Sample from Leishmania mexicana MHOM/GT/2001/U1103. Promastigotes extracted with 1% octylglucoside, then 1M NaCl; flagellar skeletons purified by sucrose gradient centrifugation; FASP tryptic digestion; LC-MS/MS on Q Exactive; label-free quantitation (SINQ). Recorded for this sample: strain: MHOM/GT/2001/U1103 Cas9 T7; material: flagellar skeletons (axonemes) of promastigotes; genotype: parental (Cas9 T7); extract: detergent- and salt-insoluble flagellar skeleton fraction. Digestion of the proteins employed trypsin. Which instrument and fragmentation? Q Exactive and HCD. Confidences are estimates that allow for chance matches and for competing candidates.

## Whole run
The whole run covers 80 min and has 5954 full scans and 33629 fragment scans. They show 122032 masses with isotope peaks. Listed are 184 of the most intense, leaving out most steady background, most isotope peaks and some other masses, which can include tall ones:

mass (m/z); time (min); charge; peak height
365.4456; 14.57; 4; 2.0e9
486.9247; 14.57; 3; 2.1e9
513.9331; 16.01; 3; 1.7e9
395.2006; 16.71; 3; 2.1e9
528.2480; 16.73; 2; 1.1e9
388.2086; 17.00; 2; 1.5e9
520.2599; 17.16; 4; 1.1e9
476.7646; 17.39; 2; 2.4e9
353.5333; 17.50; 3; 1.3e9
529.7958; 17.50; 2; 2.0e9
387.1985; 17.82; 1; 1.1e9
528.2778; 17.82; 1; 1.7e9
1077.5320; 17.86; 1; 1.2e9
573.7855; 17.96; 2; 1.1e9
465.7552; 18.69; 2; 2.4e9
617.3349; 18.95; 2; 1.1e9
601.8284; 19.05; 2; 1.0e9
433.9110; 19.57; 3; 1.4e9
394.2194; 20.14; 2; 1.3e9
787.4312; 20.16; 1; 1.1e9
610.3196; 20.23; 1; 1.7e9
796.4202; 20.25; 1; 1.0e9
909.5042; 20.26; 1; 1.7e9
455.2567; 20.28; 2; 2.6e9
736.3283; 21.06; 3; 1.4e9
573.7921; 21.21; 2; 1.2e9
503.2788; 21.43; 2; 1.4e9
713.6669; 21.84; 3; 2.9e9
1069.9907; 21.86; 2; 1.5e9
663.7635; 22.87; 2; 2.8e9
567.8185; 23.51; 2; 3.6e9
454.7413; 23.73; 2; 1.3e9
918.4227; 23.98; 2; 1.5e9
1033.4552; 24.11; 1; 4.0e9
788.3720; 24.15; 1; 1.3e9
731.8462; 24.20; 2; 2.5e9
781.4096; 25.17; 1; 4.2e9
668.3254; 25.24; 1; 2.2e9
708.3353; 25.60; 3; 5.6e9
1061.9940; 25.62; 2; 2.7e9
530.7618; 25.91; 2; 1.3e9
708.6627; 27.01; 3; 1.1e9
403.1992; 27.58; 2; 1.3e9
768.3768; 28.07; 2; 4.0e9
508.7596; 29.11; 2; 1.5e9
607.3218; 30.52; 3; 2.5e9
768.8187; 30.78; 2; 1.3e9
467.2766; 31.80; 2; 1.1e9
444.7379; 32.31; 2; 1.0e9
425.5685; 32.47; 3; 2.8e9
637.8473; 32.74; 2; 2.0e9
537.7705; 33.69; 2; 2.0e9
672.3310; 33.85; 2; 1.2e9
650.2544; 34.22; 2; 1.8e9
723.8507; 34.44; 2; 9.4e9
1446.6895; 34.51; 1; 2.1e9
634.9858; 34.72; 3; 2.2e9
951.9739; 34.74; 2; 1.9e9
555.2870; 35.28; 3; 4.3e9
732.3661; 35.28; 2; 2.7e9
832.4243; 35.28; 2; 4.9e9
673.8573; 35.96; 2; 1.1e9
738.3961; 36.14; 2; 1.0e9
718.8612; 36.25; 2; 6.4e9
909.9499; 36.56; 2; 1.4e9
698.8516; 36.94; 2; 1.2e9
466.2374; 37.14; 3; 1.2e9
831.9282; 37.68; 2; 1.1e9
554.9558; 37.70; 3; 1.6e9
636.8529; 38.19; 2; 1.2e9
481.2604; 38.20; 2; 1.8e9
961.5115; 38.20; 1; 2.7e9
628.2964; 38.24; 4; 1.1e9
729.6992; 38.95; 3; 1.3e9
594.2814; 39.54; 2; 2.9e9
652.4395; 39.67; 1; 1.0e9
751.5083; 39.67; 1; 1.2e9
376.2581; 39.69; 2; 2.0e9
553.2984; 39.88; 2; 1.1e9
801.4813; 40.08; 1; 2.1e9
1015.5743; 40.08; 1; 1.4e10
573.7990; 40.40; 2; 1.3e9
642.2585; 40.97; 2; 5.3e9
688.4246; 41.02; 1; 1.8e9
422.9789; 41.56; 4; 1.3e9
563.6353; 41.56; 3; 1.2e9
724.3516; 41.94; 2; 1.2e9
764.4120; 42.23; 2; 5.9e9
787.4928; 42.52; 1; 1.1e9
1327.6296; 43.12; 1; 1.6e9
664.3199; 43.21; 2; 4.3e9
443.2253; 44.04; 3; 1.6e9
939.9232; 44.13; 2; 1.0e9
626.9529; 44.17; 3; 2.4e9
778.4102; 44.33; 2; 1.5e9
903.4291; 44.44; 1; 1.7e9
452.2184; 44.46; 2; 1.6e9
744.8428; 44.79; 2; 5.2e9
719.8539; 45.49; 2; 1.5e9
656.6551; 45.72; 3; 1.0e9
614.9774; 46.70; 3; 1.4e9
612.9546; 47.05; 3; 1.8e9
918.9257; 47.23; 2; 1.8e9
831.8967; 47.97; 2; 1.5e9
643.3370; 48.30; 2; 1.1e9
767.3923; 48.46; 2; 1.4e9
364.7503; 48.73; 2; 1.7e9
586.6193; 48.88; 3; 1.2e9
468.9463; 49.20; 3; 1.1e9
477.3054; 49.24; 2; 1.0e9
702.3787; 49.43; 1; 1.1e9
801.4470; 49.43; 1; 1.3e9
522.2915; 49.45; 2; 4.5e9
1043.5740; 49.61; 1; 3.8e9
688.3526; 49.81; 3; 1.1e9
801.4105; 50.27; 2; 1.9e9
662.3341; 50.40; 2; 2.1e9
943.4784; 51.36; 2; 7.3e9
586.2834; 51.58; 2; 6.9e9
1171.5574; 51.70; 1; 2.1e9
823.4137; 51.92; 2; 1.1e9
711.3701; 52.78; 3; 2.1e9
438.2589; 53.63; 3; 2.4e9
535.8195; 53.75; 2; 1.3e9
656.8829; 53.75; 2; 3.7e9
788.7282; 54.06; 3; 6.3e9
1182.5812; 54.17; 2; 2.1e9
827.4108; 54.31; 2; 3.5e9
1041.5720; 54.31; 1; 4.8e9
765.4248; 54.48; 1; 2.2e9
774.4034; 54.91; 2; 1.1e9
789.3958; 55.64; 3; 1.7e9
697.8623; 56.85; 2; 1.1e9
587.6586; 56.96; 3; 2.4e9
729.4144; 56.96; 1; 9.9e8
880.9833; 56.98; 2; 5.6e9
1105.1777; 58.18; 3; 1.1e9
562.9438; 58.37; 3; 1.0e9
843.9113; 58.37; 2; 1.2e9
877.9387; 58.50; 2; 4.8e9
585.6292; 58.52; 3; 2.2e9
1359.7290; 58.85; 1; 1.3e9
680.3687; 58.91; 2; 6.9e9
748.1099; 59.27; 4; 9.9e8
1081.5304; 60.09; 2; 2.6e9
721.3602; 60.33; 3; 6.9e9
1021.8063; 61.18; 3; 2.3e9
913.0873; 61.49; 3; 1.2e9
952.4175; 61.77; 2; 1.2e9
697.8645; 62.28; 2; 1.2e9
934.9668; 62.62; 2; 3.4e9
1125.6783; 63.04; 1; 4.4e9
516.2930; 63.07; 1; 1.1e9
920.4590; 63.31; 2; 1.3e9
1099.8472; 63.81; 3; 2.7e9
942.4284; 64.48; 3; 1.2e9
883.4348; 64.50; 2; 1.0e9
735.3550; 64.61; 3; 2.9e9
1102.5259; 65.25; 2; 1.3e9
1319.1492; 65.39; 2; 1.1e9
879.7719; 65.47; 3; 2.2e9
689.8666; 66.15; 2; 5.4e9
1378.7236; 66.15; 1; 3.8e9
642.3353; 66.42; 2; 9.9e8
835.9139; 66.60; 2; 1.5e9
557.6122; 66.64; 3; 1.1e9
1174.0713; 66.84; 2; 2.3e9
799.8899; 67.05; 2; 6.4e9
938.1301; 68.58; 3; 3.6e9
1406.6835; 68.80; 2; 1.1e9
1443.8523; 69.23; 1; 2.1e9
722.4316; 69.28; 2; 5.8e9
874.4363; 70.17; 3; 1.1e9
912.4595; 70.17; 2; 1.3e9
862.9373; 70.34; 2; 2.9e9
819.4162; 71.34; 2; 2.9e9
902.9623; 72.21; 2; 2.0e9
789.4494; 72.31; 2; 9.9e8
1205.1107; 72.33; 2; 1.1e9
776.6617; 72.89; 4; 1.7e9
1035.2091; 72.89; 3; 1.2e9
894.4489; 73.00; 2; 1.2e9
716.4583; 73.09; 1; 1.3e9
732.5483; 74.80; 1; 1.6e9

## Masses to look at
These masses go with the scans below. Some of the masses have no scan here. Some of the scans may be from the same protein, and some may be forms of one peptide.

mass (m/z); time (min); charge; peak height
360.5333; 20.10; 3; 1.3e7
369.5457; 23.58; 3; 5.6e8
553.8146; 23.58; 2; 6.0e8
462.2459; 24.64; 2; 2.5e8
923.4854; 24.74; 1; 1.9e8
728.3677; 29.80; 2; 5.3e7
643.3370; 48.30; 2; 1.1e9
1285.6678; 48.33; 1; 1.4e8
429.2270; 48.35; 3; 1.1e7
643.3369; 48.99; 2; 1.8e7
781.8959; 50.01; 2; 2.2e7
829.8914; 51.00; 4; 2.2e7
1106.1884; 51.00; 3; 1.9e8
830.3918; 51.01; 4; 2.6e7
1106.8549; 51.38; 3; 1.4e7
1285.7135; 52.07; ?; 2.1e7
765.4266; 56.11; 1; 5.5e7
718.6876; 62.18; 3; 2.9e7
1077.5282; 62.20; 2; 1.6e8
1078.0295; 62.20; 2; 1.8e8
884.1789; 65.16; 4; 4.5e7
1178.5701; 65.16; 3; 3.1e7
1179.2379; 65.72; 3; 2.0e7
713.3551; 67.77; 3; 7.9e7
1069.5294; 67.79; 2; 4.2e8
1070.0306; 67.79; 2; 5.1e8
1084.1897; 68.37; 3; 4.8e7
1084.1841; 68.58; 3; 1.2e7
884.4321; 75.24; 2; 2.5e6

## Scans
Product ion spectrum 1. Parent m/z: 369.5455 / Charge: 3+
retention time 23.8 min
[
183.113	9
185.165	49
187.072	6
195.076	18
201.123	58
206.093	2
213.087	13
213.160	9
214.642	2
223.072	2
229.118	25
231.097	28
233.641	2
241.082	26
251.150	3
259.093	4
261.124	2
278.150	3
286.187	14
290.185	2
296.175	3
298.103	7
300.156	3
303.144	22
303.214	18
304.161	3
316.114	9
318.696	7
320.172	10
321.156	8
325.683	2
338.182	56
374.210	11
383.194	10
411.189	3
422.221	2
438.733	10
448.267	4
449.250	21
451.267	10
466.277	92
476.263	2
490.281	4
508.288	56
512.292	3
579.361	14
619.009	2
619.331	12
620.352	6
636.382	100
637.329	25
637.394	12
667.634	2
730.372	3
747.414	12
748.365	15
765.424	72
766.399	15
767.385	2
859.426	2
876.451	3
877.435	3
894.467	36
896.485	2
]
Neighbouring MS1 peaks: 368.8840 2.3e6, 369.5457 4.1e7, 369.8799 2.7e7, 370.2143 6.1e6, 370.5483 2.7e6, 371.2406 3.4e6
Putative peptide: LVEEGIYRK - 99%
From: C2 domain-containing protein (LMXM_14_1440, E9APZ2)
Peak annotations: 636.382 y(5); 466.277 y(3); 765.424 y(6); 201.123 int VE-CO; 185.165 a(2); 894.467 y(7); 231.097 int EE-CO; 241.082 int EE-H2O; 229.118 int VE; 449.250 y(3)-NH3; 303.214 y(2); 286.187 y(2)-NH3; 579.361 y(4); 747.414 y(6)-H2O; 374.210 y(6)-H2O 2+; 438.733 y(7)-H2O 2+; 320.172 int YR; 316.114 int EEG; 213.160 b(2); 318.696 y(5) 2+; 298.103 int EEG-H2O; 187.072 int EG; 448.267 y(3)-H2O; 259.093 int EE; 876.451 y(7)-H2O; 877.435 y(7)-NH3; 300.156 int EGI; 290.185 y(4) 2+; 233.641 y(3) 2+

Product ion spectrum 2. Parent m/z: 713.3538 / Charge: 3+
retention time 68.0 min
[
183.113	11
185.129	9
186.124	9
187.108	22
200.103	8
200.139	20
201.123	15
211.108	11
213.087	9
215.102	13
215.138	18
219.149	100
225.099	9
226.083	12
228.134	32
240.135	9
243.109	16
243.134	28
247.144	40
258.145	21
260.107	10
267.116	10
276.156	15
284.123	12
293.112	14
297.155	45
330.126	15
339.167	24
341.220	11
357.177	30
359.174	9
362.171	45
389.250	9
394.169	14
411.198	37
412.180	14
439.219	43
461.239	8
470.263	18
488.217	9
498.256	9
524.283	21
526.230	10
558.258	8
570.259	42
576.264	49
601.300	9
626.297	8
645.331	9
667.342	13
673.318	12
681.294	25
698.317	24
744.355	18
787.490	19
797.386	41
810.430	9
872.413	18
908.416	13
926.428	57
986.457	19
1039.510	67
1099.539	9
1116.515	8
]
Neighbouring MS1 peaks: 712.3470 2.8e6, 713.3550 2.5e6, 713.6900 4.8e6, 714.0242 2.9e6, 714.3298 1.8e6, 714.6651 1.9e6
Putative peptide: FVDVDPAQNIIEVQMYEK - 99%
From: C2 domain-containing protein (LMXM_14_1440, E9APZ2)
Peak annotations: 219.149 a(2); 1039.510 y(8); 926.428 y(7); 576.264 b(5); 297.155 int PAQ; 362.171 b(3); 439.219 y(3); 570.259 y(4); 797.386 y(6); 247.144 b(2); 411.198 int PAQN; 228.134 int NI; 357.177 int EVQ; 243.134 int IE; 681.294 y(5)-NH3; 339.167 int EVQ-H2O; 698.317 y(5); 187.108 int VD-CO; 258.145 y(2)-H2O; 524.283 int PAQNI; 200.139 int NI-CO; 986.457 b(9); 470.263 int NIIE; 215.138 int IE-CO; 872.413 b(8); 744.355 b(7); 243.109 int QN; 276.156 y(2); 293.112 int YE; 412.180 int DPAQ; 908.416 y(7)-H2O; 215.102 int VD; 673.318 b(6); 284.123 int DPA; 341.220 int NII; 211.108 y(3)-H2O 2+; 260.107 int QM; 1099.539 b(10); 213.087 int DP; 359.174 int VQM; 488.217 int EVQM; 558.258 b(5)-H2O; 461.239 b(4); 200.103 int AQ

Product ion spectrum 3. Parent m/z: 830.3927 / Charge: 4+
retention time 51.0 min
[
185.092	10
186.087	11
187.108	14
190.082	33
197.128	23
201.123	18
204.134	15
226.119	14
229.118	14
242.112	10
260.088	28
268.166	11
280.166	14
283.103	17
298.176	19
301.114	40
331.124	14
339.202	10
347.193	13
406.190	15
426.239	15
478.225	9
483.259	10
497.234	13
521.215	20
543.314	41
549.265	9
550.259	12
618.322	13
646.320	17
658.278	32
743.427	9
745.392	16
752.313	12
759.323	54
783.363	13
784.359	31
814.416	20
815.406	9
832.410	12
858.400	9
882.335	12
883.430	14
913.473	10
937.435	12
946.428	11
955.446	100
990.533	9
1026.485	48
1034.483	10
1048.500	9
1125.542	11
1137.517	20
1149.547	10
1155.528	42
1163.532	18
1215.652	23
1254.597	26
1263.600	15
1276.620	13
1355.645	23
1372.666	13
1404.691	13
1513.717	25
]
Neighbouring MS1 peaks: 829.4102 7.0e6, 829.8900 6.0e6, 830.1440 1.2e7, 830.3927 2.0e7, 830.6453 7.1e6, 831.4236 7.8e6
Putative peptide: DGQPVTQGYVSVASGDLEGTTVEAPVTHDSDGK at M+2 - 99%
From: C2 domain-containing protein (LMXM_14_1440, E9APZ2)
Peak annotations: 955.446 y(9); 759.323 y(7); 1026.485 y(10); 1155.528 y(11); 301.114 b(3); 658.278 y(6); 260.088 int SGD; 1254.597 y(12); 1513.717 y(15); 1355.645 y(13); 197.128 int PV; 1137.517 y(11)-H2O; 521.215 y(5); 298.176 int PVT; 201.123 int VT; 283.103 b(3)-H2O; 646.320 int PVTQGY; 204.134 y(2); 406.190 y(4); 226.119 int QP; 187.108 y(2)-NH3; 331.124 int ASGD; 280.166 int PVT-H2O; 229.118 int DL; 497.234 b(5); 783.363 b(8); 937.435 y(9)-H2O; 550.259 int PVTHD; 268.166 int APV; 186.087 int GQ; 946.428 b(9); 483.259 int PVTQG; 1034.483 y(21)-H2O 2+; 478.225 y(9) 2+; 858.400 y(8)

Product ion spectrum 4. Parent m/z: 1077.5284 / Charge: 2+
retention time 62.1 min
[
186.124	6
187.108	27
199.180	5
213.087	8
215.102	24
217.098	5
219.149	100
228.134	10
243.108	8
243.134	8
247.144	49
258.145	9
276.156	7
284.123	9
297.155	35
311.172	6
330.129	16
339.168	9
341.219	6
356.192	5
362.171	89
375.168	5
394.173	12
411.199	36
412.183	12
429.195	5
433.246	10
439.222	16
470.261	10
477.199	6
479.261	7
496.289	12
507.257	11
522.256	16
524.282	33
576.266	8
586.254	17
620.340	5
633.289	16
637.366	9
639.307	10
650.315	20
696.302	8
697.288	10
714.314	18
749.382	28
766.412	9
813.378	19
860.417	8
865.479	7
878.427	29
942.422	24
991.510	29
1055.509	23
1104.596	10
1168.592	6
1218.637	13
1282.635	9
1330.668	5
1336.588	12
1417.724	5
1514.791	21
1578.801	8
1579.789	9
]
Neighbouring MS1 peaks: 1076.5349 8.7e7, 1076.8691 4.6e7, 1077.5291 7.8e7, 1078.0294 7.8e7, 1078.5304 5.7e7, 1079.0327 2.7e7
Compared with scan 2, this peptide measures about 16.00 Da heavier. Shared peaks include that scan's b(2), b(3), b(5), y(2) and y(3). Moved by the same mass: scan 2's y(4) to 586.254, y(5) to 714.314, y(6) to 813.378, y(7) to 942.422, y(8) to 1055.509.
Putative peptide: FVDVDPAQNIIEVQM[Oxidation]YEK - 99%
From: C2 domain-containing protein (LMXM_14_1440, E9APZ2)
Peak annotations: 219.149 a(2); 362.171 b(3); 247.144 b(2); 411.199 int PAQN; 297.155 int PAQ; 524.282 int PAQNI; 991.510 y(8)-CH4SO; 878.427 y(7)-CH4SO; 749.382 y(6)-CH4SO; 187.108 int VD-CO; 215.102 int VD; 942.422 y(7); 1055.509 y(8); 1514.791 y(13)-CH4SO; 650.315 y(5)-CH4SO; 813.378 y(6); 714.314 y(5); 586.254 y(4); 439.222 y(3); 330.129 int DVD; 522.256 y(4)-CH4SO; 1218.637 y(10)-CH4SO; 412.183 int DPAQ; 228.134 int NI; 470.261 int NIIE; 697.288 y(5)-NH3; 1104.596 y(9)-CH4SO; 1282.635 y(10); 284.123 int DPA; 258.145 y(2)-H2O; 637.366 int PAQNII; 696.302 y(5)-H2O; 576.266 b(5); 243.108 int QN; 213.087 int DP; 243.134 int IE; 276.156 y(2); 341.219 int NII; 1168.592 y(9); 429.195 int VDVD; 1417.724 y(12)-CH4SO; 356.192 int QNI; 375.168 int VQM[Oxidation]

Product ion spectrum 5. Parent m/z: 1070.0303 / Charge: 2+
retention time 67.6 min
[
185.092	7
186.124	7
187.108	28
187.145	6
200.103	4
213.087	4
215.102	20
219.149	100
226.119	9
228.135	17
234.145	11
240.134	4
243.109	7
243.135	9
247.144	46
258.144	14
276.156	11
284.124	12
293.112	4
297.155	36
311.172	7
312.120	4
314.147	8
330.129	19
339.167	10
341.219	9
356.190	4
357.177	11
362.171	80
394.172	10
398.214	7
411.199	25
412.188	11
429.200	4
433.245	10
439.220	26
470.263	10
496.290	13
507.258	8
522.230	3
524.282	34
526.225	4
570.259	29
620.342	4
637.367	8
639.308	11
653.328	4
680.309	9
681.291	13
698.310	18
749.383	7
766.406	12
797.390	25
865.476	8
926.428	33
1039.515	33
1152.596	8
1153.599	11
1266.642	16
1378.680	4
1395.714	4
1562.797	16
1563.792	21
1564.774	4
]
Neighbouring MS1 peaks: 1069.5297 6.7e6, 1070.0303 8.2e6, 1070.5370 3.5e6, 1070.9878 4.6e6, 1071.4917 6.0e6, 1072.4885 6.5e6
Putative peptide: FVDVDPAQNIIEVQMYEK at M+1 - 99%
From: C2 domain-containing protein (LMXM_14_1440, E9APZ2)
Peak annotations: 219.149 a(2); 362.171 b(3); 247.144 b(2); 297.155 int PAQ; 524.282 int PAQNI; 926.428 y(7); 1039.515 y(8); 570.259 y(4); 187.108 int VD-CO; 439.220 y(3); 411.199 int PAQN; 797.390 y(6); 1563.792 y(13) iso1; 215.102 int VD; 330.129 int DVD; 228.135 int NI; 1562.797 y(13); 1266.642 y(10); 258.144 y(2)-H2O; 681.291 y(5)-NH3; 284.124 int DPA; 1153.599 y(9) iso1; 357.177 int EVQ; 276.156 y(2); 339.167 int EVQ-H2O; 470.263 int NIIE; 341.219 int NII; 243.135 int IE; 680.309 y(5)-H2O; 1152.596 y(9); 637.367 int PAQNII; 314.147 int AQN; 185.092 int DP-CO; 243.109 int QN; 429.200 int VDVD; 356.190 int QNI; 213.087 int DP; 293.112 int YE; 200.103 int AQ

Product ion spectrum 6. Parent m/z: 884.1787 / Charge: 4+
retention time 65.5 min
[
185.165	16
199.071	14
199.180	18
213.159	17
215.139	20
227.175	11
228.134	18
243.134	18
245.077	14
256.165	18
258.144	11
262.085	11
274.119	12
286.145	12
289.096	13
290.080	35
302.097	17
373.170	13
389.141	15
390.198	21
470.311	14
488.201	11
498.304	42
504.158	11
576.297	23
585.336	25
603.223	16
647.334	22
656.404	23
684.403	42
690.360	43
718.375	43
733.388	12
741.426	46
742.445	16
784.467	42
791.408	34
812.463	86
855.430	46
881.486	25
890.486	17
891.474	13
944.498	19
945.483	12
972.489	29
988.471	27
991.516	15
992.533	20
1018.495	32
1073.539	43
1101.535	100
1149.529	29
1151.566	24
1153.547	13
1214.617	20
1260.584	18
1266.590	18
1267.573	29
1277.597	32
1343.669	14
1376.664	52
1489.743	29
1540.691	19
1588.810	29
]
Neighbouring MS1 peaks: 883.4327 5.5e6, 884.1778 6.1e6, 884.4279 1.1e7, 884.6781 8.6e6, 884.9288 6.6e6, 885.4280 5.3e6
Putative peptide: ERLVSVGAC[Carbamidomethyl]ELEDSDEGVVIVQMYHAASVNEK - 95%
From: C2 domain-containing protein (LMXM_14_1440, E9APZ2)
Peak annotations: 1101.535 b(10); 812.463 b(8); 1376.664 y(12); 741.426 b(7); 855.430 y(8); 1073.539 a(10); 718.375 y(7); 784.467 a(8); 498.304 b(4); 684.403 b(6); 290.080 int C[Carbamidomethyl]E; 1018.495 y(9); 1277.597 y(11); 1489.743 y(13); 972.489 b(9); 1588.810 y(14); 1149.529 y(10); 585.336 b(5); 576.297 y(5); 656.404 a(6); 647.334 y(6); 390.198 y(3); 215.139 int EL-CO; 1214.617 b(11); 944.498 a(9); 228.134 int VQ; 243.134 int EL; 256.165 int GVV; 302.097 int DEG; 213.159 int LV; 185.165 int LV-CO; 470.311 a(4); 1343.669 b(12); 245.077 int ED; 289.096 int GAC[Carbamidomethyl]; 373.170 y(3)-NH3; 262.085 int C[Carbamidomethyl]E-CO; 258.144 y(2)-H2O

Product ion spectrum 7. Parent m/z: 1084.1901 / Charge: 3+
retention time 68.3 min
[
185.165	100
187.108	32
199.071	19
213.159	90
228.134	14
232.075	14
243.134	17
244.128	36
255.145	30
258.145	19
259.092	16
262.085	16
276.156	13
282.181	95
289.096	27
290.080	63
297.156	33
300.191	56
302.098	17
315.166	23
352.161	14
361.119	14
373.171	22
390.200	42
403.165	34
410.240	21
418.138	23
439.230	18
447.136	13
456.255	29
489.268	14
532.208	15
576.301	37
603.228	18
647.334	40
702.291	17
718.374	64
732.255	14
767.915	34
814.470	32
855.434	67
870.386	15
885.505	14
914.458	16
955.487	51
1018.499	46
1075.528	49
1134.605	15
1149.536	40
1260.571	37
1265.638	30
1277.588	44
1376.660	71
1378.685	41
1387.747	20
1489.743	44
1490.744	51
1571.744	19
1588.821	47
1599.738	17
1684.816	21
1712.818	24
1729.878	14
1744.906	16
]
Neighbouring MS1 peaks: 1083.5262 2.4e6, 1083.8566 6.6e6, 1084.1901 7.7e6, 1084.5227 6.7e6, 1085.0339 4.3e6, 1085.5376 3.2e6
Putative peptide: LVSVGAC[Carbamidomethyl]ELEDSDEGVVIVQMYHAASVNEK at M+2 - 99%
From: C2 domain-containing protein (LMXM_14_1440, E9APZ2)
Peak annotations: 185.165 a(2); 282.181 b(3)-H2O; 213.159 b(2); 1376.660 y(12); 855.434 y(8); 718.374 y(7); 290.080 int C[Carbamidomethyl]E; 300.191 b(3); 1490.744 y(13) iso1; 1588.821 y(14); 1018.499 y(9); 1277.588 y(11); 1489.743 y(13); 390.200 y(3); 647.334 y(6); 1149.536 y(10); 576.301 y(5); 1260.571 b(12); 244.128 int SVG; 403.165 int C[Carbamidomethyl]EL; 187.108 int VS; 289.096 int GAC[Carbamidomethyl]; 315.166 y(6)-H2O 2+; 418.138 int GAC[Carbamidomethyl]E; 373.171 y(3)-NH3; 258.145 y(2)-H2O; 302.098 int DEG; 243.134 int EL; 1744.906 y(16); 262.085 int C[Carbamidomethyl]E-CO; 532.208 int C[Carbamidomethyl]ELE; 489.268 y(4); 232.075 int AC[Carbamidomethyl]; 361.119 int AC[Carbamidomethyl]E; 228.134 int VQ; 276.156 y(2); 447.136 int EDSD

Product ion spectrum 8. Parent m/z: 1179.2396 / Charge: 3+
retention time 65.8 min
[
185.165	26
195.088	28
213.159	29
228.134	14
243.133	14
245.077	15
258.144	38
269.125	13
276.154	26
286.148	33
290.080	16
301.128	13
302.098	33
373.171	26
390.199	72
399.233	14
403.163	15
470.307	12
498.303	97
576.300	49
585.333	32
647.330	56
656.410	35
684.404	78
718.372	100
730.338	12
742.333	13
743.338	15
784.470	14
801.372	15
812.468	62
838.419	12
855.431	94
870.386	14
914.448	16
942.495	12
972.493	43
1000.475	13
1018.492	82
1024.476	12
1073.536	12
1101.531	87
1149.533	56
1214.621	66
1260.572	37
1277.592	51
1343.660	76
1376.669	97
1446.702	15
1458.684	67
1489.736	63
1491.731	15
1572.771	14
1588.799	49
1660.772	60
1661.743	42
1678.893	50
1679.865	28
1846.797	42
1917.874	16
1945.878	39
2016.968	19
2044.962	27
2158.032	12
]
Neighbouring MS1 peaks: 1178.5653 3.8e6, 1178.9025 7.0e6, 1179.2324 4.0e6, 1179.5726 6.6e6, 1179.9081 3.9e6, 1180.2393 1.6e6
Putative peptide: ERLVSVGAC[Carbamidomethyl]ELEDSDEGVVIVQMYHAASVNEK at M+2 - 98%
From: C2 domain-containing protein (LMXM_14_1440, E9APZ2)
Peak annotations: 718.372 y(7); 1376.669 y(12); 498.303 b(4); 855.431 y(8); 1101.531 b(10); 1018.492 y(9); 684.404 b(6); 1343.660 b(12); 390.199 y(3); 1458.684 b(13); 1214.621 b(11); 1489.736 y(13); 812.468 b(8); 647.330 y(6); 1149.533 y(10); 1277.592 y(11); 1588.799 y(14); 576.300 y(5); 972.493 b(9); 1846.797 b(17); 1945.878 b(18); 258.144 y(2)-H2O; 1260.572 y(11)-NH3; 656.410 a(6); 302.098 int DEG; 286.148 b(2); 585.333 b(5); 213.159 int LV; 2044.962 b(19); 373.171 y(3)-NH3; 276.154 y(2); 185.165 int LV-CO; 290.080 int C[Carbamidomethyl]E; 1917.874 a(18); 403.163 int C[Carbamidomethyl]EL; 245.077 int ED; 228.134 int VQ; 243.133 int EL; 1572.771 b(29) 2+; 399.233 b(3); 784.470 a(8); 301.128 int YH; 1000.475 y(9)-H2O; 269.125 b(2)-NH3; 470.307 a(4); 1073.536 a(10); 2158.032 b(20)

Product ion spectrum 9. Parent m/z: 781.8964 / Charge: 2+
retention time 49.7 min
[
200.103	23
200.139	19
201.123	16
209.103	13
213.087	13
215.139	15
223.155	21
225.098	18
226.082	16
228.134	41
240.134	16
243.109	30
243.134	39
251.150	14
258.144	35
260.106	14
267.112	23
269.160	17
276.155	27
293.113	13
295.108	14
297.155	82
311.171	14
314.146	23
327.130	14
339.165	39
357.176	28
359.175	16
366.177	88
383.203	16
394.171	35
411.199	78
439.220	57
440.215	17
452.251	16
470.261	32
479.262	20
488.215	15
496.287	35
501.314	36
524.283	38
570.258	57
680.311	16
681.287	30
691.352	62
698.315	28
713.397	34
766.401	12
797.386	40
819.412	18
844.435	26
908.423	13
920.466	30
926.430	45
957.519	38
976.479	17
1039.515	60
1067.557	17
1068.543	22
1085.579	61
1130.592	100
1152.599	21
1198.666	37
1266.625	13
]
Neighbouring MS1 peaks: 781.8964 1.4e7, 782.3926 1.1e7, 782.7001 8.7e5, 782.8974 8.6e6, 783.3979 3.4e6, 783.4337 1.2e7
Against scan 2, the neutral mass is about 575.26 Da lighter. Shared peaks include scan 2's y(2), y(3), y(4), y(5), y(6), y(7) and y(8). Shifted by that mass: that scan's b(8) to 297.155 (b(3) here), b(9) to 411.199 (b(4) here), b(10) to 524.283 (b(5) here).
Putative peptide: PAQNIIEVQMYEK - 99%
From: C2 domain-containing protein (LMXM_14_1440, E9APZ2)
Peak annotations: 297.155 b(3); 411.199 b(4); 1039.515 y(8); 439.220 y(3); 570.258 y(4); 926.430 y(7); 797.386 y(6); 339.165 int EVQ-H2O; 524.283 b(5); 496.287 a(5); 394.171 b(4)-NH3; 258.144 y(2)-H2O; 470.261 int NIIE; 681.287 y(5)-NH3; 357.176 int EVQ; 698.315 y(5); 276.155 y(2); 314.146 int AQN; 1152.599 y(9); 269.160 a(3); 383.203 a(4); 680.311 y(5)-H2O; 359.175 int VQM; 488.215 int EVQM; 908.423 y(7)-H2O; 766.401 b(7)

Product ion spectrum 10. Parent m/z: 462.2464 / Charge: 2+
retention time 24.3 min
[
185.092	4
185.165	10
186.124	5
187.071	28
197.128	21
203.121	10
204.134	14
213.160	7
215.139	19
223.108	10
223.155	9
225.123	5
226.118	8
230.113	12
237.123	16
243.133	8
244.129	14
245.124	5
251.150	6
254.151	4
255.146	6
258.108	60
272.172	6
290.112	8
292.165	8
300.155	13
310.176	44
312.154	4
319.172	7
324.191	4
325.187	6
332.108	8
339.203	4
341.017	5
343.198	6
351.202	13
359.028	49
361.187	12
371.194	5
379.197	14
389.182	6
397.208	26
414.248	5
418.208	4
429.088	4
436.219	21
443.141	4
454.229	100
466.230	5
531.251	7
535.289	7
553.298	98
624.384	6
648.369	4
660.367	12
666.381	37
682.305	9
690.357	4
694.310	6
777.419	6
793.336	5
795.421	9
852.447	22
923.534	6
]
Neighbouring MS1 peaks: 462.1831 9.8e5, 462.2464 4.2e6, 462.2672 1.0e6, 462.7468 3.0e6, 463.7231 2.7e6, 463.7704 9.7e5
Putative peptide: AGEIVGSYK - 99%
From: C2 domain-containing protein (LMXM_14_1440, E9APZ2)
Peak annotations: 454.229 y(4); 553.298 y(5); 258.108 b(3); 310.176 y(2); 666.381 y(6); 187.071 int GE; 397.208 y(3); 852.447 y(8); 436.219 y(4)-H2O; 215.139 int EI-CO; 379.197 y(3)-H2O; 244.129 int VGS; 300.155 int GEI; 230.113 a(3); 185.165 int IV-CO; 795.421 y(7); 243.133 int EI; 292.165 y(2)-H2O; 226.118 int VGS-H2O; 535.289 y(5)-H2O; 213.160 int IV; 777.419 y(7)-H2O; 343.198 a(4); 225.123 int EI-H2O; 371.194 b(4); 648.369 y(6)-H2O

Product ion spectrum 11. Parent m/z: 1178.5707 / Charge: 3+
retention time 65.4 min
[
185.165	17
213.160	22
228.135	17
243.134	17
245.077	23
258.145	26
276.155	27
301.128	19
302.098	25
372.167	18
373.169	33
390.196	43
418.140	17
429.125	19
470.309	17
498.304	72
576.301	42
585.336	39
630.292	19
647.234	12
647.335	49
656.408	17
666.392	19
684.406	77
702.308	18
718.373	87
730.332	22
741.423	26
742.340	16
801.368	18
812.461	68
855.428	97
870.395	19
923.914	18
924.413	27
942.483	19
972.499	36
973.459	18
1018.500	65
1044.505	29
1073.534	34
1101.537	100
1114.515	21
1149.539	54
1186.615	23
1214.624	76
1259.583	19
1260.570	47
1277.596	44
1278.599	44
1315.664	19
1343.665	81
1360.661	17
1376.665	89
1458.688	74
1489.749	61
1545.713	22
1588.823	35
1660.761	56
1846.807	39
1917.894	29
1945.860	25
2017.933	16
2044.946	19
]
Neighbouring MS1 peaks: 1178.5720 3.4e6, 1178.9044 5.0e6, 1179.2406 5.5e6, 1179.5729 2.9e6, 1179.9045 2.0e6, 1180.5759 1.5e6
The same neutral mass as scan 6, in a different charge state and at about the same time. The peaks in common include scan 6's y(7), y(8), y(9), y(10), y(11), y(12), y(13) and y(14).
Putative peptide: ERLVSVGAC[Carbamidomethyl]ELEDSDEGVVIVQMYHAASVNEK - 99%
From: C2 domain-containing protein (LMXM_14_1440, E9APZ2)
Peak annotations: 1101.537 b(10); 855.428 y(8); 1376.665 y(12); 718.373 y(7); 1343.665 b(12); 684.406 b(6); 1214.624 b(11); 1458.688 b(13); 498.304 b(4); 812.461 b(8); 1018.500 y(9); 1489.749 y(13); 1660.761 b(15); 1149.539 y(10); 647.335 y(6); 1260.570 y(11)-NH3; 1278.599 y(11) iso1; 1277.596 y(11); 390.196 y(3); 576.301 y(5); 1846.807 b(17); 585.336 b(5); 972.499 b(9); 1588.823 y(14); 373.169 y(3)-NH3; 1917.894 a(18); 924.413 b(17) 2+ iso1; 276.155 y(2); 258.145 y(2)-H2O; 741.423 b(7); 302.098 int DEG; 1945.860 b(18); 245.077 int ED; 1545.713 b(14); 213.160 int LV; 1315.664 a(12); 2044.946 b(19); 666.392 b(6)-H2O; 1259.583 y(11)-H2O; 301.128 int YH; 630.292 y(11)-H2O 2+; 372.167 int YHA; 923.914 b(17) 2+; 973.459 b(18) 2+; 243.134 int EL; 470.309 a(4); 656.408 a(6); 228.135 int VQ; 418.140 int GAC[Carbamidomethyl]E; 185.165 int LV-CO

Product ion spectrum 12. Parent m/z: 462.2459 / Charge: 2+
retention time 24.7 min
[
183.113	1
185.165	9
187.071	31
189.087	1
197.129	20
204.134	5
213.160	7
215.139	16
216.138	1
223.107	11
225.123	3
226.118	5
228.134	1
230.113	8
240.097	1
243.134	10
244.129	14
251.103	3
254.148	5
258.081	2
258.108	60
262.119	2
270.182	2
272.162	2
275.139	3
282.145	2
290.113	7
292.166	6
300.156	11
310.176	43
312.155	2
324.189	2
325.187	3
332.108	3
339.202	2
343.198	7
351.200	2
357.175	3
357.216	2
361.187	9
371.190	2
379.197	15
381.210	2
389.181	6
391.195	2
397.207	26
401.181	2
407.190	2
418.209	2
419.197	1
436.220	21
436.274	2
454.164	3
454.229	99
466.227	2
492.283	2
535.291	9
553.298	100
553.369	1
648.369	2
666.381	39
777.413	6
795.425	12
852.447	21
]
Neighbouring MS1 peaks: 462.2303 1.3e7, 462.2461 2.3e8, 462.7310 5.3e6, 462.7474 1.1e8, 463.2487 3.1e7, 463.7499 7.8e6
The same precursor as scan 10 and at about the same time. Recurring here: that scan's b(4), y(2), y(3), y(4), y(5), y(6), y(7) and y(8).
Putative peptide: AGEIVGSYK - 99%
From: C2 domain-containing protein (LMXM_14_1440, E9APZ2)
Peak annotations: 553.298 y(5); 454.229 y(4); 258.108 b(3); 310.176 y(2); 666.381 y(6); 187.071 int GE; 397.207 y(3); 852.447 y(8); 436.220 y(4)-H2O; 215.139 int EI-CO; 379.197 y(3)-H2O; 244.129 int VGS; 795.425 y(7); 300.156 int GEI; 223.107 int SY-CO; 243.134 int EI; 535.291 y(5)-H2O; 185.165 int IV-CO; 230.113 a(3); 343.198 a(4); 213.160 int IV; 292.166 y(2)-H2O; 777.413 y(7)-H2O; 226.118 int VGS-H2O; 225.123 int EI-H2O; 251.103 int SY; 371.190 b(4); 407.190 int VGSY; 357.216 int IVGS; 418.209 y(8)-NH3 2+; 648.369 y(6)-H2O; 282.145 int GEI-H2O; 270.182 int IVG; 240.097 b(3)-H2O

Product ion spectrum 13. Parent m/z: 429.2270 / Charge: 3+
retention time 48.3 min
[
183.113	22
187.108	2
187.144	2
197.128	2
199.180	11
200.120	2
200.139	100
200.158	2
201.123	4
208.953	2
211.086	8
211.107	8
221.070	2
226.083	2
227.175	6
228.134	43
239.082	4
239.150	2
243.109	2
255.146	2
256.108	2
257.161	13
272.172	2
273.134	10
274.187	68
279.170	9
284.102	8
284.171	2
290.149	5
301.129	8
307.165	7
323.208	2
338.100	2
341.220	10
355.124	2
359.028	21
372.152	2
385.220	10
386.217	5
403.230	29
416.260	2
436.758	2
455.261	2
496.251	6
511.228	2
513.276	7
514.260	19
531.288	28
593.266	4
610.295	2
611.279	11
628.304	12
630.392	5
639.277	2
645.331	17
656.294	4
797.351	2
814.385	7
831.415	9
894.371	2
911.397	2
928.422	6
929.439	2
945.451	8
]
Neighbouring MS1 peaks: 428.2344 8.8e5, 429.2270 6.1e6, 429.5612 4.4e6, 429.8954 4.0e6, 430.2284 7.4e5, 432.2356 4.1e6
Putative peptide: NIINWNQEVR - 99%
From: C2 domain-containing protein (LMXM_14_1440, E9APZ2)
Peak annotations: 200.139 a(2); 274.187 y(2); 228.134 b(2); 403.230 y(3); 531.288 y(4); 514.260 y(4)-NH3; 645.331 y(5); 257.161 y(2)-NH3; 628.304 y(5)-NH3; 199.180 int II-CO; 341.220 b(3); 273.134 int NW-CO; 385.220 y(3)-H2O; 831.415 y(6); 945.451 y(7); 211.107 b(2)-NH3; 301.129 int NW; 814.385 y(6)-NH3; 513.276 y(4)-H2O; 928.422 y(7)-NH3; 227.175 int II; 243.109 int NQ; 372.152 int NQE; 323.208 b(3)-H2O; 455.261 b(4)

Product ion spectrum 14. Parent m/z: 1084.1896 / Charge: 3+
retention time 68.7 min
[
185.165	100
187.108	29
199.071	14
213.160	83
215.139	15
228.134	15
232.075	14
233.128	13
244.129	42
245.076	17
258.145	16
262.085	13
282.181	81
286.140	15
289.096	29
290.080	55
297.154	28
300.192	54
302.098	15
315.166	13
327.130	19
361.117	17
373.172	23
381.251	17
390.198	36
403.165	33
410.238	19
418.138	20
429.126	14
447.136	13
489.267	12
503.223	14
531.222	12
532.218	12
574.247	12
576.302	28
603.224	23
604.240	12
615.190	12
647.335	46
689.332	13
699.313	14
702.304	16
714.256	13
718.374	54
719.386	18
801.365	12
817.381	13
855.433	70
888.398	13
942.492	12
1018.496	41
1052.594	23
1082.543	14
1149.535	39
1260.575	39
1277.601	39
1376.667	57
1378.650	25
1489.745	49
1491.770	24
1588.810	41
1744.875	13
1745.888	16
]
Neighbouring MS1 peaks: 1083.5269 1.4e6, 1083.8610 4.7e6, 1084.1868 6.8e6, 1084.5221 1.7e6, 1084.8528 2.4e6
Putative peptide: LVSVGAC[Carbamidomethyl]ELEDSDEGVVIVQMYHAASVNEK at M+2 - 99%
From: C2 domain-containing protein (LMXM_14_1440, E9APZ2)
Peak annotations: 185.165 a(2); 213.160 b(2); 282.181 b(3)-H2O; 855.433 y(8); 1376.667 y(12); 290.080 int C[Carbamidomethyl]E; 300.192 b(3); 718.374 y(7); 1489.745 y(13); 647.335 y(6); 244.129 int SVG; 1018.496 y(9); 1588.810 y(14); 1149.535 y(10); 1260.575 b(12); 1277.601 y(11); 390.198 y(3); 403.165 int C[Carbamidomethyl]EL; 187.108 int VS; 289.096 int GAC[Carbamidomethyl]; 576.302 y(5); 373.172 y(3)-NH3; 418.138 int GAC[Carbamidomethyl]E; 245.076 int ED; 381.251 b(4)-H2O; 361.117 int AC[Carbamidomethyl]E; 258.145 y(2)-H2O; 302.098 int DEG; 286.140 int EGV; 228.134 int VQ; 232.075 int AC[Carbamidomethyl]; 447.136 int EDSD; 262.085 int C[Carbamidomethyl]E-CO; 315.166 y(6)-H2O 2+; 489.267 y(4)

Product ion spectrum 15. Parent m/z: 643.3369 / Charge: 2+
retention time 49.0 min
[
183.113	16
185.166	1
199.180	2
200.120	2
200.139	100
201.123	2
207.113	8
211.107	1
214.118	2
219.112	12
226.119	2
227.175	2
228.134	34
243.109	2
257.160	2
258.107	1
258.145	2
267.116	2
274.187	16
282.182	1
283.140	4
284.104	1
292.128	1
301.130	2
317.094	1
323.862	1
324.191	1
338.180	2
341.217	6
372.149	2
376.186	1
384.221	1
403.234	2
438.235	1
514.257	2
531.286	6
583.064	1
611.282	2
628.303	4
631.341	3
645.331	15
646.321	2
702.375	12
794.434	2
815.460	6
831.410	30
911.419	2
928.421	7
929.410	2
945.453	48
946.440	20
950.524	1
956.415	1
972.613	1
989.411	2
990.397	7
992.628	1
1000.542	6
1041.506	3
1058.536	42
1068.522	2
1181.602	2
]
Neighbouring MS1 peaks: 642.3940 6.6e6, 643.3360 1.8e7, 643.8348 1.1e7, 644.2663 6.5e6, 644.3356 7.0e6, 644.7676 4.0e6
Same neutral mass as scan 13, in a different charge state. The peaks in common include scan 13's b(2), b(3), y(2), y(3), y(4), y(5), y(6) and y(7).
Putative peptide: NIINWNQEVR - 99%
From: C2 domain-containing protein (LMXM_14_1440, E9APZ2)
Peak annotations: 200.139 a(2); 945.453 y(7); 1058.536 y(8); 228.134 b(2); 831.410 y(6); 274.187 y(2); 645.331 y(5); 928.421 y(7)-NH3; 341.217 b(3); 531.286 y(4); 628.303 y(5)-NH3; 1041.506 y(8)-NH3; 301.130 int NW; 227.175 int II; 257.160 y(2)-NH3; 372.149 int NQE; 514.257 y(4)-NH3; 199.180 int II-CO; 243.109 int NQ; 403.234 y(3); 258.107 int QE; 324.191 b(3)-NH3; 211.107 b(2)-NH3; 438.235 b(4)-NH3

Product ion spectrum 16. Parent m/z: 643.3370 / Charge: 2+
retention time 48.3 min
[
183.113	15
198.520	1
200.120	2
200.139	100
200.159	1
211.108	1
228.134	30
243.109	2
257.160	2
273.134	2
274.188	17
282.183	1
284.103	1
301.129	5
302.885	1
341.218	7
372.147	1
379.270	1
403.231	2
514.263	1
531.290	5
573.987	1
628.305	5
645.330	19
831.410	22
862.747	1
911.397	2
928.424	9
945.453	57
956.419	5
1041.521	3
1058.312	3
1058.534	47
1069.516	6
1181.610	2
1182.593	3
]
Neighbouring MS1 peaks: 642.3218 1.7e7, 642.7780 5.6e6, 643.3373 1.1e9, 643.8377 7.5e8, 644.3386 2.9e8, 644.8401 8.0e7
Same precursor as scan 15. The peaks in common include scan 15's b(3), y(2), y(3), y(4), y(5), y(6), y(7) and y(8).
Putative peptide: NIINWNQEVR - 99%
From: C2 domain-containing protein (LMXM_14_1440, E9APZ2)
Peak annotations: 200.139 a(2); 945.453 y(7); 1058.534 y(8); 228.134 b(2); 831.410 y(6); 645.330 y(5); 274.188 y(2); 928.424 y(7)-NH3; 341.218 b(3); 628.305 y(5)-NH3; 531.290 y(4); 301.129 int NW; 1041.521 y(8)-NH3; 403.231 y(3); 273.134 int NW-CO; 243.109 int NQ; 257.160 y(2)-NH3; 211.108 b(2)-NH3; 514.263 y(4)-NH3

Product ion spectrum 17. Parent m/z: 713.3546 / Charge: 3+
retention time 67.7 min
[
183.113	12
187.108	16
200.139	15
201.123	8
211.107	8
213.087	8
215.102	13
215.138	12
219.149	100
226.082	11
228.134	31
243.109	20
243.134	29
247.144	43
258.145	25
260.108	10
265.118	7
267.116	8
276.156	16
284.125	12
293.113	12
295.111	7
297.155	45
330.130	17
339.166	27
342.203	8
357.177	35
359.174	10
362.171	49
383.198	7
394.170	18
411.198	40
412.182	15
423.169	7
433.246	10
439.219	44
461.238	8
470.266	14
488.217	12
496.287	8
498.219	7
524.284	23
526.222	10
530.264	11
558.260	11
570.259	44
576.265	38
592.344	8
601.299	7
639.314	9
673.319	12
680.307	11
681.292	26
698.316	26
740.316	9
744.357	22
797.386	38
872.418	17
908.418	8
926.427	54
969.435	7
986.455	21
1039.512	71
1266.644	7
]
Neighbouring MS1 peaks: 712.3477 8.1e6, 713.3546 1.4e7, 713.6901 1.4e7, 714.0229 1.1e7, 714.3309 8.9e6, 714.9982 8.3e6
The same precursor as scan 2 and at about the same time. The peaks in common include that scan's b(9), y(2), y(3), y(4), y(5), y(6), y(7) and y(8).
Putative peptide: FVDVDPAQNIIEVQMYEK - 99%
From: C2 domain-containing protein (LMXM_14_1440, E9APZ2)
Peak annotations: 219.149 a(2); 1039.512 y(8); 926.427 y(7); 362.171 b(3); 297.155 int PAQ; 570.259 y(4); 439.219 y(3); 247.144 b(2); 411.198 int PAQN; 576.265 b(5); 797.386 y(6); 357.177 int EVQ; 228.134 int NI; 243.134 int IE; 339.166 int EVQ-H2O; 681.292 y(5)-NH3; 698.316 y(5); 258.145 y(2)-H2O; 524.284 int PAQNI; 744.357 b(7); 986.455 b(9); 243.109 int QN; 330.130 int DVD; 872.418 b(8); 187.108 int VD-CO; 276.156 y(2); 200.139 int NI-CO; 412.182 int DPAQ; 215.102 int VD; 215.138 int IE-CO; 488.217 int EVQM; 293.113 int YE; 673.319 b(6); 284.125 int DPA; 680.307 y(5)-H2O; 558.260 b(5)-H2O; 260.108 int QM; 433.246 a(4); 359.174 int VQM; 211.107 y(3)-H2O 2+; 461.238 b(4); 267.116 int MY-CO; 908.418 y(7)-H2O; 342.203 int IEV; 213.087 int DP; 969.435 b(9)-NH3; 1266.644 y(10); 265.118 int YE-CO; 423.169 int QMY; 295.111 int MY

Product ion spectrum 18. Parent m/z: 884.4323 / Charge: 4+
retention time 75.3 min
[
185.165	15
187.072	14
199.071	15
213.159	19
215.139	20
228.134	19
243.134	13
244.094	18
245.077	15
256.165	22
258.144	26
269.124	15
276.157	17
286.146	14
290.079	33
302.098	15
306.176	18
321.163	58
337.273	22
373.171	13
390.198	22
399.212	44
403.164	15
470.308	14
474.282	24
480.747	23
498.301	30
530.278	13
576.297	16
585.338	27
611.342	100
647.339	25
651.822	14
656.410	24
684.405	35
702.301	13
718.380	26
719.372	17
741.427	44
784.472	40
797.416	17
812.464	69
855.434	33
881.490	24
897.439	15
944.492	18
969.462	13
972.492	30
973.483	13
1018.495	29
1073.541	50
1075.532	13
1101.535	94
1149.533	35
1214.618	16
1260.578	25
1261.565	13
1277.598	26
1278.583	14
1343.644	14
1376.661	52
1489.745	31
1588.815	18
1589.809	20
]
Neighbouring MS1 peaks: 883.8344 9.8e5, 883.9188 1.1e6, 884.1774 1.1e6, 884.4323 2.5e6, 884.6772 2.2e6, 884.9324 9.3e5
Putative peptide: ERLVSVGAC[Carbamidomethyl]ELEDSDEGVVIVQMYHAASVNEK at M+1 - 95%
From: C2 domain-containing protein (LMXM_14_1440, E9APZ2)
Peak annotations: 1101.535 b(10); 812.464 b(8); 1376.661 y(12); 1073.541 a(10); 741.427 b(7); 784.472 a(8); 1149.533 y(10); 684.405 b(6); 855.434 y(8); 290.079 int C[Carbamidomethyl]E; 1489.745 y(13); 972.492 b(9); 498.301 b(4); 1018.495 y(9); 585.338 b(5); 258.144 y(2)-H2O; 718.380 y(7); 1277.598 y(11); 647.339 y(6); 1260.578 y(11)-NH3; 656.410 a(6); 256.165 int GVV; 390.198 y(3); 215.139 int EL-CO; 1589.809 y(14) iso1; 213.159 int LV; 228.134 int VQ; 944.492 a(9); 1588.815 y(14); 244.094 int NE; 276.157 y(2); 1214.618 b(11); 576.297 y(5); 302.098 int DEG; 269.124 b(2)-NH3; 185.165 int LV-CO; 245.077 int ED; 403.164 int C[Carbamidomethyl]EL; 187.072 int EG; 470.308 a(4); 286.146 b(2); 1343.644 b(12); 243.134 int EL; 530.278 y(14) 3+; 373.171 y(3)-NH3

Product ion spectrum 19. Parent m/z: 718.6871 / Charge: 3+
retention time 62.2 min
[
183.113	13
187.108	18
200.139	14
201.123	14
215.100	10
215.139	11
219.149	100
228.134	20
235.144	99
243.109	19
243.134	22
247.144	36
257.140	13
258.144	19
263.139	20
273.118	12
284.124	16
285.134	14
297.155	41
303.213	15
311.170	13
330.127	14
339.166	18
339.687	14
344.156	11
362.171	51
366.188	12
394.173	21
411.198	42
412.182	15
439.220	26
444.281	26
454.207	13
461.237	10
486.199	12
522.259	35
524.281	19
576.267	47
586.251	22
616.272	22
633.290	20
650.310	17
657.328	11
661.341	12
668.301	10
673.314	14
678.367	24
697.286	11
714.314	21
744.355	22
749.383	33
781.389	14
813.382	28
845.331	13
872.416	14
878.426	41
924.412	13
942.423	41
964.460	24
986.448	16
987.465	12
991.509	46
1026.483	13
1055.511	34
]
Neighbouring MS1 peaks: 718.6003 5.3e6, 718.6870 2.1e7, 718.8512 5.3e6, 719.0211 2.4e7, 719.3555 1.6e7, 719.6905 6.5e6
Same neutral mass as scan 4, in a different charge state and at about the same time. Recurring here: scan 4's b(3), b(5), y(3), y(4), y(5), y(6), y(7) and y(8).
Putative peptide: FVDVDPAQNIIEVQM[Oxidation]YEK - 99%
From: C2 domain-containing protein (LMXM_14_1440, E9APZ2)
Peak annotations: 219.149 a(2); 362.171 b(3); 576.267 b(5); 991.509 y(8)-CH4SO; 411.198 int PAQN; 942.423 y(7); 297.155 int PAQ; 878.426 y(7)-CH4SO; 247.144 b(2); 522.259 y(4)-CH4SO; 1055.511 y(8); 749.383 y(6)-CH4SO; 813.382 y(6); 439.220 y(3); 586.251 y(4); 744.355 b(7); 714.314 y(5); 258.144 y(2)-H2O; 524.281 int PAQNI; 650.310 y(5)-CH4SO; 284.124 int DPA; 986.448 b(9); 412.182 int DPAQ; 330.127 int DVD; 872.416 b(8); 673.314 b(6); 781.389 y(13)-NH3 2+; 924.412 y(7)-H2O; 697.286 y(5)-NH3; 344.156 b(3)-H2O; 461.237 b(4)

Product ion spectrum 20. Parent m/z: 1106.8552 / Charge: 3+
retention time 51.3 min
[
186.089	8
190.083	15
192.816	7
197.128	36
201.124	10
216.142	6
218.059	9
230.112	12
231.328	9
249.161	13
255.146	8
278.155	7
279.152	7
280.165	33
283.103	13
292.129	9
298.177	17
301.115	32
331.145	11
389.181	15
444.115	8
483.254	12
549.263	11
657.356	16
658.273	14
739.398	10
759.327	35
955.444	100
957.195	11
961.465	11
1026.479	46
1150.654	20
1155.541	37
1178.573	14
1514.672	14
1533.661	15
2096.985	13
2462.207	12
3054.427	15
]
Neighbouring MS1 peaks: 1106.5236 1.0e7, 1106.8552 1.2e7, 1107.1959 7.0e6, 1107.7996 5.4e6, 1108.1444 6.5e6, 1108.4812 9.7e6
Putative peptide: DGQPVTQGYVSVASGDLEGTTVEAPVTHDSDGK at M+2 - 60%
From: C2 domain-containing protein (LMXM_14_1440, E9APZ2), if the peptide is right
Peak annotations: 955.444 y(9); 1026.479 y(10); 1155.541 y(11); 759.327 y(7); 280.165 int PVT-H2O; 301.115 b(3); 298.177 int PVT; 658.273 y(6); 283.103 b(3)-H2O; 483.254 int PVTQG

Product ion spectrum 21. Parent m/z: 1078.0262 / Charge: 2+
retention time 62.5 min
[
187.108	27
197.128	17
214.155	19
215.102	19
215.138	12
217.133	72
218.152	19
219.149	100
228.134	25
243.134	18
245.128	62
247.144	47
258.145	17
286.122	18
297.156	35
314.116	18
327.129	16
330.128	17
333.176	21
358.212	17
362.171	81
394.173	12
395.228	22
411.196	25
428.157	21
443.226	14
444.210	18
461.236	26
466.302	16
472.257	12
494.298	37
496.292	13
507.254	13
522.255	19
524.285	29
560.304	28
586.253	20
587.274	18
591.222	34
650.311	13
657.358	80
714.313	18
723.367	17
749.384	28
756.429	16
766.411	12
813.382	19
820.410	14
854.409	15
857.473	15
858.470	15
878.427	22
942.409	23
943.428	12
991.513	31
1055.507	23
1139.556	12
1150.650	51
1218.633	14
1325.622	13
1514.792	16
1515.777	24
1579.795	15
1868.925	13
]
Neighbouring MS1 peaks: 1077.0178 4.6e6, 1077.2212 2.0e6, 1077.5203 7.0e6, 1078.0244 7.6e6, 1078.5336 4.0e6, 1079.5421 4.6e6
Putative peptide: FVDVDPAQNIIEVQM[Oxidation]YEK at M+1 - 85%
From: C2 domain-containing protein (LMXM_14_1440, E9APZ2)
Peak annotations: 219.149 a(2); 362.171 b(3); 247.144 b(2); 297.156 int PAQ; 991.513 y(8)-CH4SO; 524.285 int PAQNI; 749.384 y(6)-CH4SO; 461.236 b(4); 411.196 int PAQN; 1055.507 y(8); 878.427 y(7)-CH4SO; 586.253 y(4); 522.255 y(4)-CH4SO; 813.382 y(6); 714.313 y(5); 258.145 y(2)-H2O; 330.128 int DVD; 1514.792 y(13)-CH4SO; 854.409 b(8)-H2O; 443.226 b(4)-H2O; 1218.633 y(10)-CH4SO; 650.311 y(5)-CH4SO

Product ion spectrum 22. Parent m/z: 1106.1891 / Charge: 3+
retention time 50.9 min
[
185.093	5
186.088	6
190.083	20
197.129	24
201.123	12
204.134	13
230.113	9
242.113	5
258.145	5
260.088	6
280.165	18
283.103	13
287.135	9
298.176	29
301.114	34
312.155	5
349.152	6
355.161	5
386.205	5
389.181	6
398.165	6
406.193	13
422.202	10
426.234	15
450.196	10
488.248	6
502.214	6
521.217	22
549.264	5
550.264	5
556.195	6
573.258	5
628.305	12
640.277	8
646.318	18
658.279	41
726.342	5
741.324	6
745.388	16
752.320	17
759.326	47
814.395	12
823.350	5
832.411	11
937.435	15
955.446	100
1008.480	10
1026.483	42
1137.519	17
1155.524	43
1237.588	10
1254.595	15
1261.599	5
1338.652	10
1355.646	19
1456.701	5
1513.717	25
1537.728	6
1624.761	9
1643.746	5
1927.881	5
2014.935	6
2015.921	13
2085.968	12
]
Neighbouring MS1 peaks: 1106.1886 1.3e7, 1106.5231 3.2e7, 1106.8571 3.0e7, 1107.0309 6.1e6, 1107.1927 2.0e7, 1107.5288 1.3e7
Putative peptide: DGQPVTQGYVSVASGDLEGTTVEAPVTHDSDGK - 99%
From: C2 domain-containing protein (LMXM_14_1440, E9APZ2)
Peak annotations: 955.446 y(9); 759.326 y(7); 1155.524 y(11); 1026.483 y(10); 658.279 y(6); 301.114 b(3); 298.176 int PVT; 1513.717 y(15); 197.129 int PV; 521.217 y(5); 1355.646 y(13); 646.318 int PVTQGY; 280.165 int PVT-H2O; 1137.519 y(11)-H2O; 426.234 int QPVT; 937.435 y(9)-H2O; 1254.595 y(12); 406.193 y(4); 283.103 b(3)-H2O; 204.134 y(2); 2085.968 y(21); 201.123 int VT; 1008.480 y(10)-H2O; 450.196 int TQGY; 230.113 int TQ; 287.135 int TQG; 1624.761 y(16)-H2O; 640.277 y(6)-H2O; 398.165 b(4); 260.088 int SGD; 186.088 int GQ; 741.324 y(7)-H2O; 349.152 int QGY; 2014.935 y(20); 550.264 int PVTHD; 1927.881 y(19); 726.342 b(7); 258.145 int SVA; 386.205 int VTQG; 1456.701 y(14)

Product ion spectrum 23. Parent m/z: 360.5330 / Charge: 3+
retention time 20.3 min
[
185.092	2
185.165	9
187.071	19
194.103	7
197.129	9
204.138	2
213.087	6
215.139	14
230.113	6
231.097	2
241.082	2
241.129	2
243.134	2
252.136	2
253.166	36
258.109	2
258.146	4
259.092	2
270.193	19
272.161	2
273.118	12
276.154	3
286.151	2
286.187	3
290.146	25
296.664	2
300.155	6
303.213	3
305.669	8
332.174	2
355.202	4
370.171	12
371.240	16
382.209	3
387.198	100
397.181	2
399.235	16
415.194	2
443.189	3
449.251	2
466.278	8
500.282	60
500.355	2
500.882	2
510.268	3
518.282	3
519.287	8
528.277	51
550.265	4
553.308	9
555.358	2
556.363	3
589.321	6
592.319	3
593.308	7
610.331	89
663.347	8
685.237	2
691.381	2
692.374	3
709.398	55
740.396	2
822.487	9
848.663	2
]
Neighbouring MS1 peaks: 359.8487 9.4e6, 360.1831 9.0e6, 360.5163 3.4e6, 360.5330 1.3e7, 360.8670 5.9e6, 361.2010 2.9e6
Against scan 10, this peptide measures about 156.10 Da heavier. Recurring here: scan 10's b(3). Shifted by that mass: scan 10's y(2) to 466.278 (y(3) here), y(3) to 553.308 (y(4) here), y(4) to 610.331 (y(5) here), y(5) to 709.398 (y(6) here), y(6) to 822.487 (y(7) here).
Putative peptide: AGEIVGSYKR - 99%
From: C2 domain-containing protein (LMXM_14_1440, E9APZ2)
Peak annotations: 610.331 y(5); 709.398 y(6); 553.308 y(4); 822.487 y(7); 466.278 y(3); 305.669 y(5) 2+; 593.308 y(5)-NH3; 300.155 int GEI; 230.113 a(3); 355.202 y(6) 2+; 303.213 y(2); 692.374 y(6)-NH3; 592.319 y(5)-H2O; 286.187 y(2)-NH3; 296.664 y(5)-H2O 2+; 449.251 y(3)-NH3; 258.109 b(3); 691.381 y(6)-H2O

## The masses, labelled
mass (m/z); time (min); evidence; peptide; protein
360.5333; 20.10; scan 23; AGEIVGSYKR; C2 domain-containing protein (E9APZ2)
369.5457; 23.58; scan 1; LVEEGIYRK; C2 domain-containing protein (E9APZ2)
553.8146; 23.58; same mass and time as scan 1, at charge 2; LVEEGIYRK; C2 domain-containing protein (E9APZ2)
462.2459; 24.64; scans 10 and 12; AGEIVGSYK; C2 domain-containing protein (E9APZ2)
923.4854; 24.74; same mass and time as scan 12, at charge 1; AGEIVGSYK; C2 domain-containing protein (E9APZ2)
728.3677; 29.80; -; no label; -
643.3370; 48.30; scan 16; NIINWNQEVR; C2 domain-containing protein (E9APZ2)
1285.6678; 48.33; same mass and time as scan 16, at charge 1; NIINWNQEVR; C2 domain-containing protein (E9APZ2)
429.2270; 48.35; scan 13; NIINWNQEVR; C2 domain-containing protein (E9APZ2)
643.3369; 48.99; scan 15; NIINWNQEVR; C2 domain-containing protein (E9APZ2)
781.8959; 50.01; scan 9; PAQNIIEVQMYEK; C2 domain-containing protein (E9APZ2)
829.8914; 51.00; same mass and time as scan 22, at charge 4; DGQPVTQGYVSVASGDLEGTTVEAPVTHDSDGK; C2 domain-containing protein (E9APZ2)
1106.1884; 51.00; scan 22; DGQPVTQGYVSVASGDLEGTTVEAPVTHDSDGK; C2 domain-containing protein (E9APZ2)
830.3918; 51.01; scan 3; DGQPVTQGYVSVASGDLEGTTVEAPVTHDSDGK at M+2; C2 domain-containing protein (E9APZ2)
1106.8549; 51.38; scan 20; DGQPVTQGYVSVASGDLEGTTVEAPVTHDSDGK at M+2 (uncertain); C2 domain-containing protein (E9APZ2), if the peptide is right
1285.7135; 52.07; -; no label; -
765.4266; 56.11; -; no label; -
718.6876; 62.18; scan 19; FVDVDPAQNIIEVQM[Oxidation]YEK; C2 domain-containing protein (E9APZ2)
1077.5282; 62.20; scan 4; FVDVDPAQNIIEVQM[Oxidation]YEK; C2 domain-containing protein (E9APZ2)
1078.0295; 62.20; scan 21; FVDVDPAQNIIEVQM[Oxidation]YEK at M+1; C2 domain-containing protein (E9APZ2)
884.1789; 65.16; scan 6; ERLVSVGAC[Carbamidomethyl]ELEDSDEGVVIVQMYHAASVNEK; C2 domain-containing protein (E9APZ2)
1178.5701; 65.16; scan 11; ERLVSVGAC[Carbamidomethyl]ELEDSDEGVVIVQMYHAASVNEK; C2 domain-containing protein (E9APZ2)
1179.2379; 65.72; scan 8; ERLVSVGAC[Carbamidomethyl]ELEDSDEGVVIVQMYHAASVNEK at M+2; C2 domain-containing protein (E9APZ2)
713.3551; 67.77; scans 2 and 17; FVDVDPAQNIIEVQMYEK; C2 domain-containing protein (E9APZ2)
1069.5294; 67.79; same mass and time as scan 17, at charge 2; FVDVDPAQNIIEVQMYEK; C2 domain-containing protein (E9APZ2)
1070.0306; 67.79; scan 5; FVDVDPAQNIIEVQMYEK at M+1; C2 domain-containing protein (E9APZ2)
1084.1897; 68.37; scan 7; LVSVGAC[Carbamidomethyl]ELEDSDEGVVIVQMYHAASVNEK at M+2; C2 domain-containing protein (E9APZ2)
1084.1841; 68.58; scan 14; LVSVGAC[Carbamidomethyl]ELEDSDEGVVIVQMYHAASVNEK at M+2; C2 domain-containing protein (E9APZ2)
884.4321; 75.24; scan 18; ERLVSVGAC[Carbamidomethyl]ELEDSDEGVVIVQMYHAASVNEK at M+1; C2 domain-containing protein (E9APZ2)

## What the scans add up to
- Scans 1, 2, 3, 4, 5, 6, 7, 8, 9, 10, 11, 12, 13, 14, 15, 16, 17, 18, 19, 21, 22 and 23: 9 peptides of C2 domain-containing protein (LMXM_14_1440, E9APZ2). These scans cover residues 424-526 and 532-540 of its 966 residues. Scan 20 may belong here too.